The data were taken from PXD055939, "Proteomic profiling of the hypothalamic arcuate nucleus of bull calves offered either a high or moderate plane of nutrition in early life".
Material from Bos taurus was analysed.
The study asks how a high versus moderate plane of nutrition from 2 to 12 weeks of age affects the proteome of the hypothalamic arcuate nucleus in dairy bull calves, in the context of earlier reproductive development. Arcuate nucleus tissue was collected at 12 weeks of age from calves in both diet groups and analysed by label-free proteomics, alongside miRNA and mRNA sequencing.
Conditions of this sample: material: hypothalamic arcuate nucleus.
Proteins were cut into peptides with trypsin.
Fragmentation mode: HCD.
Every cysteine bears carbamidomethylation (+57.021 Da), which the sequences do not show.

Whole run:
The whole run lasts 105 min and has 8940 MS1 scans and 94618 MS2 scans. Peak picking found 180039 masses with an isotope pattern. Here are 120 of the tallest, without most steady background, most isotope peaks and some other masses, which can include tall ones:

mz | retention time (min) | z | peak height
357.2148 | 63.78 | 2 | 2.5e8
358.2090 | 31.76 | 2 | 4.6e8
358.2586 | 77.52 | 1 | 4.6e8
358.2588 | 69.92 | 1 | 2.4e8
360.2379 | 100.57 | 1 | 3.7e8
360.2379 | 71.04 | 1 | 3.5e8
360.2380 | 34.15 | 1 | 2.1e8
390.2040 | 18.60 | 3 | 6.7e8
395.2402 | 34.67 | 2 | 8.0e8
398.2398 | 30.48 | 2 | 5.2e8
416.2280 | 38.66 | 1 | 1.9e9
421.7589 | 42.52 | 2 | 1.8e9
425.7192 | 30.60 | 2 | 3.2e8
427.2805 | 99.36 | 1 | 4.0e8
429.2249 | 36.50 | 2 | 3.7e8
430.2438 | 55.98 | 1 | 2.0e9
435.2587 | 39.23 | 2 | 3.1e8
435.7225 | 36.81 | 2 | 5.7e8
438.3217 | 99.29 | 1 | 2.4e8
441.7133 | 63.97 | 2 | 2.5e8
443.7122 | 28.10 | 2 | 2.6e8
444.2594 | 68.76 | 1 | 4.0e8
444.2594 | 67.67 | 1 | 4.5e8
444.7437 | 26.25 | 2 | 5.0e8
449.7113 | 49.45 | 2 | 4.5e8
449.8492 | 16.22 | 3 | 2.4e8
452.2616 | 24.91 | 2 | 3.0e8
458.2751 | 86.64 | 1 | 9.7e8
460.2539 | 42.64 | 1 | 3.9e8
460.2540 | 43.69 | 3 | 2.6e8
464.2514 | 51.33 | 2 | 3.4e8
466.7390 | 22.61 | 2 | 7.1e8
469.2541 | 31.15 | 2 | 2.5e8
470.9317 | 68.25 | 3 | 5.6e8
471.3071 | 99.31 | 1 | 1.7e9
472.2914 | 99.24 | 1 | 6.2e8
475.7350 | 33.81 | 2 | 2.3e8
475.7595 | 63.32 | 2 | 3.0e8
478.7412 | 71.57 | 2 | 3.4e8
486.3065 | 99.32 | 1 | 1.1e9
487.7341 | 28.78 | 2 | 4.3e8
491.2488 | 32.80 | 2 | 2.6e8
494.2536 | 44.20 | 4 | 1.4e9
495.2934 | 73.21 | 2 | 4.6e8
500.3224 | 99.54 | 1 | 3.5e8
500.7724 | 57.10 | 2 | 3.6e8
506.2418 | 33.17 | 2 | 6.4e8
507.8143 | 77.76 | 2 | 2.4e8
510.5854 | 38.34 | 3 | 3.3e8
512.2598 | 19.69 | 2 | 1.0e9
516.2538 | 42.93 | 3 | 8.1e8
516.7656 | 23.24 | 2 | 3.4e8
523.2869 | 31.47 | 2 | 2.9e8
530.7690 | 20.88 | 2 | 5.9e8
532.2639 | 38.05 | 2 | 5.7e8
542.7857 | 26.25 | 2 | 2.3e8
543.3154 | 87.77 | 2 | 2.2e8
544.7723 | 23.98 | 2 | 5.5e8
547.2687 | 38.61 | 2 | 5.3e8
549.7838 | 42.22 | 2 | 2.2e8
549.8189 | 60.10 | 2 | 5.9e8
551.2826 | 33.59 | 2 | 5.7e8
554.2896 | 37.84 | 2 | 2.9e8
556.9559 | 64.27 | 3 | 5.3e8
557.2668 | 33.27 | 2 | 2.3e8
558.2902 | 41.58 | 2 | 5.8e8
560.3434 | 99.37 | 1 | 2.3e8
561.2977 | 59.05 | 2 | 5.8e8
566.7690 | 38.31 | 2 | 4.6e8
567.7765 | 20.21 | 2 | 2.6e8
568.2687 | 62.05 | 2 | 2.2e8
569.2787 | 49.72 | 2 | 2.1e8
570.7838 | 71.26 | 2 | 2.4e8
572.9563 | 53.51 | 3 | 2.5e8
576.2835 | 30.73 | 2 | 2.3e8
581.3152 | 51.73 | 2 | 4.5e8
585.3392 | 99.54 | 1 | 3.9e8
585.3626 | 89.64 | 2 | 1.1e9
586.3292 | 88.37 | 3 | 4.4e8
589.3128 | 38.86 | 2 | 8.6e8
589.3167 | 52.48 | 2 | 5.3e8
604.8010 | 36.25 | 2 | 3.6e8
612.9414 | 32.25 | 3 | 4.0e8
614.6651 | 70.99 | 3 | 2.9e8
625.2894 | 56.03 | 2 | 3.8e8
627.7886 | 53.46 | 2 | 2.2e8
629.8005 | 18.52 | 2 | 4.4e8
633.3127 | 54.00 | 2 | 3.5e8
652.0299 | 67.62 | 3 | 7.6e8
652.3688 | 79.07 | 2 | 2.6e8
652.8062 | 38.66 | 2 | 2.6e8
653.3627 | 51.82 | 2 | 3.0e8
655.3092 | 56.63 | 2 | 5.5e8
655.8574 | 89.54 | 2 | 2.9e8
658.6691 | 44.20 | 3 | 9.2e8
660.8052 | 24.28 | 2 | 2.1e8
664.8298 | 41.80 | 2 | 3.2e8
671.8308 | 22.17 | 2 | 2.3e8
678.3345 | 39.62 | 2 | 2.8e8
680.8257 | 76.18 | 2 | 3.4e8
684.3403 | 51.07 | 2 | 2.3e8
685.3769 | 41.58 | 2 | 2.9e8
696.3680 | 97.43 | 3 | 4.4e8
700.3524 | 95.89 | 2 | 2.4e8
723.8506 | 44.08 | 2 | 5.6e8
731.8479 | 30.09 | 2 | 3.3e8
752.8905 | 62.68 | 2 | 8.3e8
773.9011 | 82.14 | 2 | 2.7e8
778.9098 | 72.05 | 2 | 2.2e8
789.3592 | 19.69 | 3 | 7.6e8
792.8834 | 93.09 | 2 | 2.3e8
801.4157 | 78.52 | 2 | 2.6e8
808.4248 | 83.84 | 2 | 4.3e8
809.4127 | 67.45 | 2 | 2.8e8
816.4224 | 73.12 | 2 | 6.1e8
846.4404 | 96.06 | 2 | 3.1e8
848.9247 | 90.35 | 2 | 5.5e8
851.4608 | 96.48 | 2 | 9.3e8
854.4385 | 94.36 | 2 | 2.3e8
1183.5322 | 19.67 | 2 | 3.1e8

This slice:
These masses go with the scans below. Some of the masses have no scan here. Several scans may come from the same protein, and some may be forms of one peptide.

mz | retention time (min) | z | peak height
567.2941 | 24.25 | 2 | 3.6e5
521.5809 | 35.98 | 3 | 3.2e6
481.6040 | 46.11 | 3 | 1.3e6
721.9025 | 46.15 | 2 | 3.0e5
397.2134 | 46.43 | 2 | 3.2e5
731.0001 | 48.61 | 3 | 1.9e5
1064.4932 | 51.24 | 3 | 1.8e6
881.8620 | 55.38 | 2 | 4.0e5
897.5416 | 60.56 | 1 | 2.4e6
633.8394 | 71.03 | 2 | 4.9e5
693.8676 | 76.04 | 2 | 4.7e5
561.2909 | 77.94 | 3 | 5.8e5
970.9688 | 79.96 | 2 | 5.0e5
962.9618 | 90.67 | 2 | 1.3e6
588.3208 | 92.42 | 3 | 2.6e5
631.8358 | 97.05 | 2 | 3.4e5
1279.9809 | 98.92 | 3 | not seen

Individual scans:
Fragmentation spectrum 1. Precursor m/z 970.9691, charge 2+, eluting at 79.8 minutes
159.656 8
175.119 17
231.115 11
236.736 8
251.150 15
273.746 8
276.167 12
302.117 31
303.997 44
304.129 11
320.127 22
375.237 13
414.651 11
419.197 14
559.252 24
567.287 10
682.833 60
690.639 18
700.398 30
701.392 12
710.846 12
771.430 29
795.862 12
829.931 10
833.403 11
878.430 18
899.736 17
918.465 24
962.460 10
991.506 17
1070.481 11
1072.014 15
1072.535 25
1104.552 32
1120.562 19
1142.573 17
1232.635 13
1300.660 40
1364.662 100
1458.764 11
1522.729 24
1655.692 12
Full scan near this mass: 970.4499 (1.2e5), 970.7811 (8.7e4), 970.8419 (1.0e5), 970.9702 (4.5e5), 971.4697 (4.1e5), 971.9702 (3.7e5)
Ranking:
- STMVGTPYWM[+15.9949]APEVVTR (almost certain, 99%)
Protein: non-specific serine/threonine protein kinase (PAK2, A0A3Q1M0G8)
Fragment assignments:
ion	m/z
y1	175.119
y2	276.167
y3	375.237
y6	700.398
y7	771.430
y8	918.465
y9	1104.552
y11	1364.662
y11++	682.833
y13	1522.729
b3	320.127
b4	419.197
y11-CH4SO	1300.660
b3-H2O	302.117
b6-H2O	559.252
precursor-NH3++	962.460
internal-MV	231.115

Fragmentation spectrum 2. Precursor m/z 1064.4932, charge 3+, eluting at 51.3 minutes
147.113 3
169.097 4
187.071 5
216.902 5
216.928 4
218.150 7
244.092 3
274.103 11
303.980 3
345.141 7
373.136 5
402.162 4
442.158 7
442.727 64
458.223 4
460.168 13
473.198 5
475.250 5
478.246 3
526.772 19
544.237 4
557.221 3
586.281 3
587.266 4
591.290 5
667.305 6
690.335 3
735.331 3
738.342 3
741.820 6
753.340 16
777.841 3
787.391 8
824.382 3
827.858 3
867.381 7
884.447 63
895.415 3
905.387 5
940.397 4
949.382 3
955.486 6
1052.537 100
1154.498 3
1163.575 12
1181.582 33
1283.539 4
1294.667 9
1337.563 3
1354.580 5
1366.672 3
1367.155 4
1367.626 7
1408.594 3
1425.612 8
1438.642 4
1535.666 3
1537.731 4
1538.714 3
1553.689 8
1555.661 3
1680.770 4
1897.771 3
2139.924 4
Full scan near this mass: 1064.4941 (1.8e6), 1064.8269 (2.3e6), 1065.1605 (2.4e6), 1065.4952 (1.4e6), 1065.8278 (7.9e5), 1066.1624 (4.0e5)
Ranking:
- GEGESPPVNGTEEAAGATGDAIEPAPPSQGAEAK (almost certain, 99%)
Protein: MARCKS-related protein (MARCKSL1, Q0VBZ9)
Fragment assignments:
ion	m/z
y1	147.113
y2	218.150
y5	475.250
y7	690.335
y8	787.391
y9	884.447
y9++	442.727
y10	955.486
y10++	478.246
y11	1052.537
y11++	526.772
y12	1181.582
y12++	591.290
y13	1294.667
y16	1537.731
b2	187.071
b3	244.092
b4	373.136
b5	460.168
b6	557.221
b8	753.340
b9	867.381
b12	1154.498
b13	1283.539
b14	1354.580
b15	1425.612
b17	1553.689
b23	2139.924
y5-NH3	458.223
y6-NH3	586.281
y12-H2O	1163.575
b5-H2O	442.158
b8-H2O	735.331
b14-NH3	1337.563
b15-NH3	1408.594
b17-H2O	1535.666
a4	345.141
internal-PA	169.097
internal-GES	274.103
internal-NGTE	402.162

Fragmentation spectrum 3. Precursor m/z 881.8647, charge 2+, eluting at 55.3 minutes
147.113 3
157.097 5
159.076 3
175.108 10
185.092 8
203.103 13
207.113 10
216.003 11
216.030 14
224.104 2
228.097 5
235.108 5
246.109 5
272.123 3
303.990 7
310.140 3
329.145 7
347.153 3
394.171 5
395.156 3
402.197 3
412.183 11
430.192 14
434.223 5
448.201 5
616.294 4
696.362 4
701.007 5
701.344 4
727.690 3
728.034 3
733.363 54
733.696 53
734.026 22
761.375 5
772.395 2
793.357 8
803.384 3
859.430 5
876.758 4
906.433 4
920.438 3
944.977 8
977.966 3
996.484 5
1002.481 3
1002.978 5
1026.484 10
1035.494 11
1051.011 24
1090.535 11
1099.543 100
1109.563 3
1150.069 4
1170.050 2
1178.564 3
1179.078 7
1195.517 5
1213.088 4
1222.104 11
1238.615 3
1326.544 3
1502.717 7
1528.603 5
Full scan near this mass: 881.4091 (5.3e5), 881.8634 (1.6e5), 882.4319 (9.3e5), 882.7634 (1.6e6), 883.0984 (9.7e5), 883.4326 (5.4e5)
Ranking:
- AYSDMCELTEEASEK (highly likely, 90%)
Protein: Regulator of microtubule dynamics protein 3 (RMDN3, Q1JQC5)
Fragment assignments:
ion	m/z
y1	147.113
y4	434.223
y7	793.357
y8	906.433
y9	1035.494
y10	1195.517
y11	1326.544
y13	1528.603
b2	235.108
a2	207.113

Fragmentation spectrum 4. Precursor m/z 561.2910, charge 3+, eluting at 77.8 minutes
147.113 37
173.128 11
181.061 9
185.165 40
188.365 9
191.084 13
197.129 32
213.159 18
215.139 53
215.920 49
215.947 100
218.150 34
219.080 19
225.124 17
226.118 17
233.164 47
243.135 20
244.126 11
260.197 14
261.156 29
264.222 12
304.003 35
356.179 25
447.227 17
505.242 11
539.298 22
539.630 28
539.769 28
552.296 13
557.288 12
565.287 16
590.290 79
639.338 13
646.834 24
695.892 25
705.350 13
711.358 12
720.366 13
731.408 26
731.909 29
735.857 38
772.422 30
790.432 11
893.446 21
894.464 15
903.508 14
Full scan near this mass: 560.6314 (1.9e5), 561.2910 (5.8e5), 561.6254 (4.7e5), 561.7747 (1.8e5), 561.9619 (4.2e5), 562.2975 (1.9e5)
Ranking:
- ELFLTGQHYVFEAK (almost certain, 99%)
Protein: KIF-binding protein (KIFBP, Q3SYS9)
Fragment assignments:
ion	m/z
y1	147.113
y2	218.150
y7	893.446
y7++	447.227
y9++	539.769
y10++	590.290
y11++	646.834
y12++	720.366
b2	243.135
y12-H2O++	711.358
b2-H2O	225.124
a2	215.139

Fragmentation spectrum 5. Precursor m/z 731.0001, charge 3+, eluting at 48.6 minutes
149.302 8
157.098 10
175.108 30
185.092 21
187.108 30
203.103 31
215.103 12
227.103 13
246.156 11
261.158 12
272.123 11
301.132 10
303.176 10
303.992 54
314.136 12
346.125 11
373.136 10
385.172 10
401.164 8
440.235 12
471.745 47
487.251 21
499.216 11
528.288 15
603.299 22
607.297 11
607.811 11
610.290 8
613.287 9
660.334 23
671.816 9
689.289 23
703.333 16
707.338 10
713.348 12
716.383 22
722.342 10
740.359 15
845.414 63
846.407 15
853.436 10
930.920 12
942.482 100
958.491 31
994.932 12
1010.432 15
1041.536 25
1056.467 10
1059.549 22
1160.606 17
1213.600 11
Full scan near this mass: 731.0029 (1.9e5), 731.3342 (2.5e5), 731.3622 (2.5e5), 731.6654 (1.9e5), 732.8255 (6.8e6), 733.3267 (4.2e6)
Ranking:
- TTEDTTEAEGDVPELYHQR (almost certain, 99%)
Protein: KIF-binding protein (KIFBP, Q3SYS9)
Fragment assignments:
ion	m/z
y2	303.176
y3	440.235
y4	603.299
y5	716.383
y6	845.414
y7	942.482
y7++	471.745
y8	1041.536
y10	1213.600
y10++	607.297
y11++	671.816
y12++	707.338
y17++	994.932
b2	203.103
b2-H2O	185.092
b3-H2O	314.136
a2	175.108
internal-DV-CO	187.108
internal-DV	215.103
internal-PE	227.103
internal-GDV	272.123
internal-TED	346.125
internal-AEGD	373.136
internal-EGDV	401.164

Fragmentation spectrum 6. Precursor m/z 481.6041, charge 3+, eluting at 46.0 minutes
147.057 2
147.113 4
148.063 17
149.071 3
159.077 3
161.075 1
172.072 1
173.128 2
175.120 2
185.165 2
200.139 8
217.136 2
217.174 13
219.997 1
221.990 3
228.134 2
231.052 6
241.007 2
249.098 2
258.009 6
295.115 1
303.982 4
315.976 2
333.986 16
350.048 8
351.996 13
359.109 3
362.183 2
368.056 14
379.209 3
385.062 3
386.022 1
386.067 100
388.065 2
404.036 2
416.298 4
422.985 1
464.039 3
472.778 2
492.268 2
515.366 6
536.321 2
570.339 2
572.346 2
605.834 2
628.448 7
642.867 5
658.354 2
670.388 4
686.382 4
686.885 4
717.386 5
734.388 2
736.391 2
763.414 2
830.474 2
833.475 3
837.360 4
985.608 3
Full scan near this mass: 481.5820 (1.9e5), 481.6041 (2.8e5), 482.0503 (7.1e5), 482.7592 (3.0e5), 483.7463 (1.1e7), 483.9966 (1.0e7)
Ranking:
- ASGNQDEILVIRK (highly likely, 90%)
Protein: Dynamin-1 (DNM1, Q08DF4)
Fragment assignments:
ion	m/z
y1	147.113
y3	416.298
y4	515.366
y5	628.448
y8	985.608
y11++	642.867
y12++	686.382
b2	159.077
y3-NH3++	200.139
y12++ isotope	686.885

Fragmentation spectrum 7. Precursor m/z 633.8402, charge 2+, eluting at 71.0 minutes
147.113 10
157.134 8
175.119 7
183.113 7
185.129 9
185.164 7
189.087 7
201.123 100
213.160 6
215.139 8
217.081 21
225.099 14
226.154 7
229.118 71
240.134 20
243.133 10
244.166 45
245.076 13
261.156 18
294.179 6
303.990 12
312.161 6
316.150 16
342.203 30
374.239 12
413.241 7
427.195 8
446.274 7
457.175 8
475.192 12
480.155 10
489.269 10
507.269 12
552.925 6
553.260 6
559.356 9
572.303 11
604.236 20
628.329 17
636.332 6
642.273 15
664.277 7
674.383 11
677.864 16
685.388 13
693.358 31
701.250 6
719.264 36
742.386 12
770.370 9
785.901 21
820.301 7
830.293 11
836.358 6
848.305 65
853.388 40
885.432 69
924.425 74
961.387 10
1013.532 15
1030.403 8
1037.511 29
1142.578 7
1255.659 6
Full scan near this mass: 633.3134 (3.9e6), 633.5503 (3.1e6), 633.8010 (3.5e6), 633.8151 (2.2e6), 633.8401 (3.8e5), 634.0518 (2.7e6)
Ranking:
- YTAFVPVDINK (highly likely, 90%)
Protein: von Willebrand factor A domain containing 5B1 (VWA5B1, E1BB39)
Fragment assignments:
ion	m/z
y1	147.113
y2	261.156
y3	374.239
y4	489.269
y6	685.388

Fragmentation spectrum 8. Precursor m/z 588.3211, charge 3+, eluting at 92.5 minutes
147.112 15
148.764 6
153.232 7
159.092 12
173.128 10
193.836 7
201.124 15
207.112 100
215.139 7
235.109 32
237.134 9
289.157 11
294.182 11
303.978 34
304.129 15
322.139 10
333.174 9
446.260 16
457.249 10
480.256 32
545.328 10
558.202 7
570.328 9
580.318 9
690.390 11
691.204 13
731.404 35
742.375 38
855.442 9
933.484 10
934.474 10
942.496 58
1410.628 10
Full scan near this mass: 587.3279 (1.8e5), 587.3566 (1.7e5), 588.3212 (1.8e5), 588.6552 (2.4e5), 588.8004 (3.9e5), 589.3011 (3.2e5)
Ranking:
- HVSVGPLDQVWVIADK (almost certain, 99%)
Protein: Tectonin beta-propeller repeat-containing protein 1 (TECPR1, A0AAA9SKS2)
Fragment assignments:
ion	m/z
y1	147.112
y3	333.174
y4	446.260
y5	545.328
y6	731.404
b2	237.134
b5	480.256
b6++	289.157
b7	690.390
b9	933.484
W immonium	159.092

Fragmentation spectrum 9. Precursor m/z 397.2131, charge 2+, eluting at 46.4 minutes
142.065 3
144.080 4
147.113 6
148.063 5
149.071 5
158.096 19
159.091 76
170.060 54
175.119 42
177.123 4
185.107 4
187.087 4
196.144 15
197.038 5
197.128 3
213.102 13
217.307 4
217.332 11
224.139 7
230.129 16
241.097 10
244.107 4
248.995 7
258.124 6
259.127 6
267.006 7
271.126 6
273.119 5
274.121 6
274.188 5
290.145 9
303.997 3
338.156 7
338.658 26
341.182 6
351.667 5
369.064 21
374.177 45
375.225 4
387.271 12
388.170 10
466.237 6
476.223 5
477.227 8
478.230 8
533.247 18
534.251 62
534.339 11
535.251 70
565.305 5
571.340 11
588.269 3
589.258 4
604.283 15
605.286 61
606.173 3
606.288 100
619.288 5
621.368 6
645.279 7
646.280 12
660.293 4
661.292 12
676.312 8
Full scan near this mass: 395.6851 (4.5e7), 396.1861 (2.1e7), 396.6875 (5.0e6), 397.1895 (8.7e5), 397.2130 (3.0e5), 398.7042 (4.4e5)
Ranking:
- DGSFLVR (about even, 45%)
- DGSFIVR (about even, 45%)
Protein: Inter-alpha-trypsin inhibitor heavy chain H4 (ITIH4, Q3T052) (or a close relative)
Fragment assignments for the leading candidate:
ion	m/z
y1	175.119
y2	274.188
y3	387.271
y4	534.339
y5	621.368

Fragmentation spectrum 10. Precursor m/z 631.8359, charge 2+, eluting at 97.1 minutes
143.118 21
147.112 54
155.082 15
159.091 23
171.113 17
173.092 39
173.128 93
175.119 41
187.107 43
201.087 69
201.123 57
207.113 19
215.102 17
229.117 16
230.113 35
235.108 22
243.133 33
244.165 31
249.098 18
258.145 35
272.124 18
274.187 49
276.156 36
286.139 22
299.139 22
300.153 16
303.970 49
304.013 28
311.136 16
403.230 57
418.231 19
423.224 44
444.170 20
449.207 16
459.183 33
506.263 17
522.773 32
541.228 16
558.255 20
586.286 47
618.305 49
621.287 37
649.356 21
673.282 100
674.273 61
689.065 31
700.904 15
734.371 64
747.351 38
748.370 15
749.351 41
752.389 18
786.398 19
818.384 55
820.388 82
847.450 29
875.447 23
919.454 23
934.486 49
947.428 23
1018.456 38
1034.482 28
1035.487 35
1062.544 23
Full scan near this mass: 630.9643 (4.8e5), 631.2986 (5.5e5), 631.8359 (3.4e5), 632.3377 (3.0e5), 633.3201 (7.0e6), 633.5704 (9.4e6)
Ranking:
- SLQSILDDFPK (almost certain, 99%)
Protein: Serine/threonine-protein kinase VRK3 (VRK3, A0AAA9SUK7)
Fragment assignments:
ion	m/z
y1	147.112
y2	244.165
y4	506.263
y5	621.287
y6	734.371
y7	847.450
y8	934.486
y9	1062.544
b2	201.123
y9-H2O++	522.773
a2	173.128
Further peaks fit a co-eluting peptide: TQNDVDIADVAYYFEK, 3+, precursor 630.96. Ions: b2 230.113, y2 276.156, y3 423.224, b4 459.183, b5 558.255, y4 586.286, b6 673.282, y5 749.351, y6 820.388, y7 919.454, y8 1034.482

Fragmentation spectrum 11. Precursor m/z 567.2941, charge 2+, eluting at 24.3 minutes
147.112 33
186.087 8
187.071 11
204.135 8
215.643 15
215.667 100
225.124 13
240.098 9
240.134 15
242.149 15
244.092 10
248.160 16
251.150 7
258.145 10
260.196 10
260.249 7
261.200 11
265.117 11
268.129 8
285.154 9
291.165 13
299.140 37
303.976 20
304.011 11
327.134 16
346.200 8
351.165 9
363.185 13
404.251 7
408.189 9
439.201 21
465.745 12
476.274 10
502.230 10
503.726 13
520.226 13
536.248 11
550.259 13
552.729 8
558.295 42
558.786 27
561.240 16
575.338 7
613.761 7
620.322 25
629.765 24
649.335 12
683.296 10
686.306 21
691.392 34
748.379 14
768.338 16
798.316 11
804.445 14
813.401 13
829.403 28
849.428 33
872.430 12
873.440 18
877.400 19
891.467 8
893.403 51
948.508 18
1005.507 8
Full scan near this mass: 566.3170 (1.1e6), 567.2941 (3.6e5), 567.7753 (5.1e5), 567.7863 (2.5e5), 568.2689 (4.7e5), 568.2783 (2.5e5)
Ranking:
- QGVTQSELSGK (almost certain, 99%)
Protein: Tectonin beta-propeller repeat-containing protein 1 (TECPR1, A0AAA9SKS2)
Fragment assignments:
ion	m/z
y1	147.112
y2	204.135
y3	291.165
y4	404.251
y6	620.322
y7	748.379
y8	849.428
y9	948.508
y10	1005.507
b2	186.087
b3	285.154
y5-H2O++	258.145
y9-H2O++	465.745
b3-NH3	268.129
precursor-H2O++	558.295
precursor-NH3++	558.786

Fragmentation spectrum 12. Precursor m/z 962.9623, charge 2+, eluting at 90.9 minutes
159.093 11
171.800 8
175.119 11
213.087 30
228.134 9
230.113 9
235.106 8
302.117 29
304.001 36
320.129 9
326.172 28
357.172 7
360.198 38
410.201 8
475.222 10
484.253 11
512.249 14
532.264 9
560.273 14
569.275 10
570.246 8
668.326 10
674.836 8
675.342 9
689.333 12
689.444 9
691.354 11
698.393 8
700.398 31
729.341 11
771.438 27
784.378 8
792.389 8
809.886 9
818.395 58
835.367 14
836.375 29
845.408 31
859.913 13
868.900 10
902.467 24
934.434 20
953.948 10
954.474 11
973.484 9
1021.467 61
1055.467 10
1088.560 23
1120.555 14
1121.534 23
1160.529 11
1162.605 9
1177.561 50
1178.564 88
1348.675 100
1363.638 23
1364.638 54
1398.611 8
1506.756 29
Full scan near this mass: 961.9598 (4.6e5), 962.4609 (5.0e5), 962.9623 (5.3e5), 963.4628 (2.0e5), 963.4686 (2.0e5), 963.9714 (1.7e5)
Against scan 1, the neutral mass is about 16.01 Da lighter. Shared peaks include that scan's b3, y1, y6 and y7. Moved by the same mass, divided by the ion's charge: that scan's y8 to 902.467, y9 to 1088.560, y11 to 1348.675, y11++ to 674.836.
Ranking:
- STMVGTPYWMAPEVVTR (highly likely, 90%)
Protein: non-specific serine/threonine protein kinase (PAK2, A0A3Q1M0G8)
Fragment assignments:
ion	m/z
y1	175.119
y6	700.398
y7	771.438
y8	902.467
y9	1088.560
y11	1348.675
y11++	674.836
y13	1506.756
b3	320.129
y15-H2O++	859.913
b3-H2O	302.117
precursor-H2O++	953.948
precursor-NH3++	954.474
internal-PEV	326.172
W immonium	159.093
y11++ isotope	675.342

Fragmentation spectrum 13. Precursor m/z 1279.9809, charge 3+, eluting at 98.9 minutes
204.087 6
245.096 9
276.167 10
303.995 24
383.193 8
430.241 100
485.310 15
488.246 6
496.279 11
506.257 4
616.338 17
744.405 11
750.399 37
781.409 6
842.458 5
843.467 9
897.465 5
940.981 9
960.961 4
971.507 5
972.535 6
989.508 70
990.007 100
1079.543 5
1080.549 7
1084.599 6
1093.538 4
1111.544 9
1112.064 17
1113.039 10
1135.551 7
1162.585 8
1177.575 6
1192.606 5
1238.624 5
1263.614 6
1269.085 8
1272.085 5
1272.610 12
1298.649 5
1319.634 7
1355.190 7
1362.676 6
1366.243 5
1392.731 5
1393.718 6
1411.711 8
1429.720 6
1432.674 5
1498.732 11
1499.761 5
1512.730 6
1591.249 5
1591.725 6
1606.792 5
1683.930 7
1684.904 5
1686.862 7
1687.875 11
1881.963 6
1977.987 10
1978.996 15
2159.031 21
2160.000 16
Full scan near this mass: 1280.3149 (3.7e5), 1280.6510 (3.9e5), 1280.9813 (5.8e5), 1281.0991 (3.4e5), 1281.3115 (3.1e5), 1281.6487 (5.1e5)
Ranking:
- EALSIIGDINTTTVSTPM[+15.9949]PPPVDDSWLQVQSVPTGR (highly likely, 90%)
Protein: Dynamin-1 (DNM1, Q08DF4)
Fragment assignments:
ion	m/z
y4	430.241
y6	616.338
y7	744.405
y8	843.467
y10	1084.599
y15	1686.862
y17++	940.981
y18	1977.987
y18++	989.508
y20++	1111.544
y20-CH4SO++	1079.543
b4-H2O	383.193
b5-H2O	496.279
b8-H2O	781.409
b14-NH3	1411.711
internal-PPPVD	506.257
y18++ isotope	990.007
y15 isotope	1687.875
y18 isotope	1978.996

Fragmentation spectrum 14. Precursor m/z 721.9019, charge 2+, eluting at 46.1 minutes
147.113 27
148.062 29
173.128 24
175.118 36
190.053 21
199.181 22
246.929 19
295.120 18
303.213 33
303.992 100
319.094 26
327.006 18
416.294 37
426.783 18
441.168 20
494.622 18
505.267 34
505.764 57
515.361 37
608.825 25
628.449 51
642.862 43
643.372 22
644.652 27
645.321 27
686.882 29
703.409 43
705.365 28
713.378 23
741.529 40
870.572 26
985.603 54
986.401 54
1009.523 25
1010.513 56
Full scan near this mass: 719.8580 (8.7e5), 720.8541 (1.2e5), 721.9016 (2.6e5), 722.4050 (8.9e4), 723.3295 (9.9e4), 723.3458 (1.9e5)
The same neutral mass as scan 6, in a different charge state and at about the same time. Recurring here: that scan's y1, y3, y4, y5, y8 and y11++.
Ranking:
- ASGNQDEILVIRK (almost certain, 99%)
Protein: Dynamin-1 (DNM1, Q08DF4)
Fragment assignments:
ion	m/z
y1	147.113
y2	303.213
y3	416.294
y4	515.361
y5	628.449
y6	741.529
y7	870.572
y8	985.603
y11++	642.862
y7-H2O++	426.783
b5-NH3	441.168
precursor-NH3++	713.378

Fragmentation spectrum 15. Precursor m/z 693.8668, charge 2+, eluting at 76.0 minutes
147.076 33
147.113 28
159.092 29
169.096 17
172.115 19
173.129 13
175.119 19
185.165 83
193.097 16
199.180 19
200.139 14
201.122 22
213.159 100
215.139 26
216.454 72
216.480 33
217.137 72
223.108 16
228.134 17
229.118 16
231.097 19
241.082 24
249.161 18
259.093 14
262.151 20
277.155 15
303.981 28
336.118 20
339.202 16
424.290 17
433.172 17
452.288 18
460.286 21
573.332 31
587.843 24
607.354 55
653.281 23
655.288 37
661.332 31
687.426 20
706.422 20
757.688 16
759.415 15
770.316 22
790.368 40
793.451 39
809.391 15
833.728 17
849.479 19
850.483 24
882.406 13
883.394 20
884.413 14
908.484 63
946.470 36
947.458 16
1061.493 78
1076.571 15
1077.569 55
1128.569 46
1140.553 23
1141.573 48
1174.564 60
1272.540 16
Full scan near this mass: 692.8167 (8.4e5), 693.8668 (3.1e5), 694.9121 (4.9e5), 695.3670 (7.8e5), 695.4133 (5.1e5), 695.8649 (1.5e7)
Ranking:
- VLIDGVEWNDVK (almost certain, 99%)
Protein: Phosphofurin acidic cluster sorting protein 2 (PACS2, A0A3Q1M0V4)
Fragment assignments:
ion	m/z
y1	147.113
y5	661.332
y6	790.368
y8	946.470
y9	1061.493
y10	1174.564
b2	213.159
b10	1141.573
a2	185.165
W immonium	159.092

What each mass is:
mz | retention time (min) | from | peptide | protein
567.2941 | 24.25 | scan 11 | QGVTQSELSGK | TECPR1
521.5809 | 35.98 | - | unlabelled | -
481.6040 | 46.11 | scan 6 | ASGNQDEILVIRK | DNM1
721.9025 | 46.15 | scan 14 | ASGNQDEILVIRK | DNM1
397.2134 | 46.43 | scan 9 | DGSFLVR (I or L uncertain) | ITIH4 (or a close relative)
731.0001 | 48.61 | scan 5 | TTEDTTEAEGDVPELYHQR | KIFBP
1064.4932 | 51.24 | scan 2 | GEGESPPVNGTEEAAGATGDAIEPAPPSQGAEAK | MARCKSL1
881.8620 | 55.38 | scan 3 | AYSDMCELTEEASEK | RMDN3
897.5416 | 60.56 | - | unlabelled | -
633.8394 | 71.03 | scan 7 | YTAFVPVDINK | VWA5B1
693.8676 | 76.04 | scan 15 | VLIDGVEWNDVK | PACS2
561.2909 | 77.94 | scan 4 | ELFLTGQHYVFEAK | KIFBP
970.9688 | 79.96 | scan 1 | STMVGTPYWM[+15.9949]APEVVTR | PAK2
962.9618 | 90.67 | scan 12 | STMVGTPYWMAPEVVTR | PAK2
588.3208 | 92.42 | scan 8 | HVSVGPLDQVWVIADK | TECPR1
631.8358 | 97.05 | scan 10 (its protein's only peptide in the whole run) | SLQSILDDFPK | VRK3 (rests on one peptide)
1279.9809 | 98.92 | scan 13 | EALSIIGDINTTTVSTPM[+15.9949]PPPVDDSWLQVQSVPTGR | DNM1

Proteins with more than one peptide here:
- Scans 4 and 5: 2 peptides of KIF-binding protein (KIFBP, Q3SYS9). These scans cover residues 288-306 and 394-407 of its 621 residues.
- Scans 6, 13 and 14: 2 peptides of Dynamin-1 (DNM1, Q08DF4). These scans cover residues 511-523 and 737-772 of its 856 residues.
- Scans 8 and 11: 2 peptides of Tectonin beta-propeller repeat-containing protein 1 (TECPR1, A0AAA9SKS2). These scans cover residues 429-439 and 1090-1105 of its 1185 residues.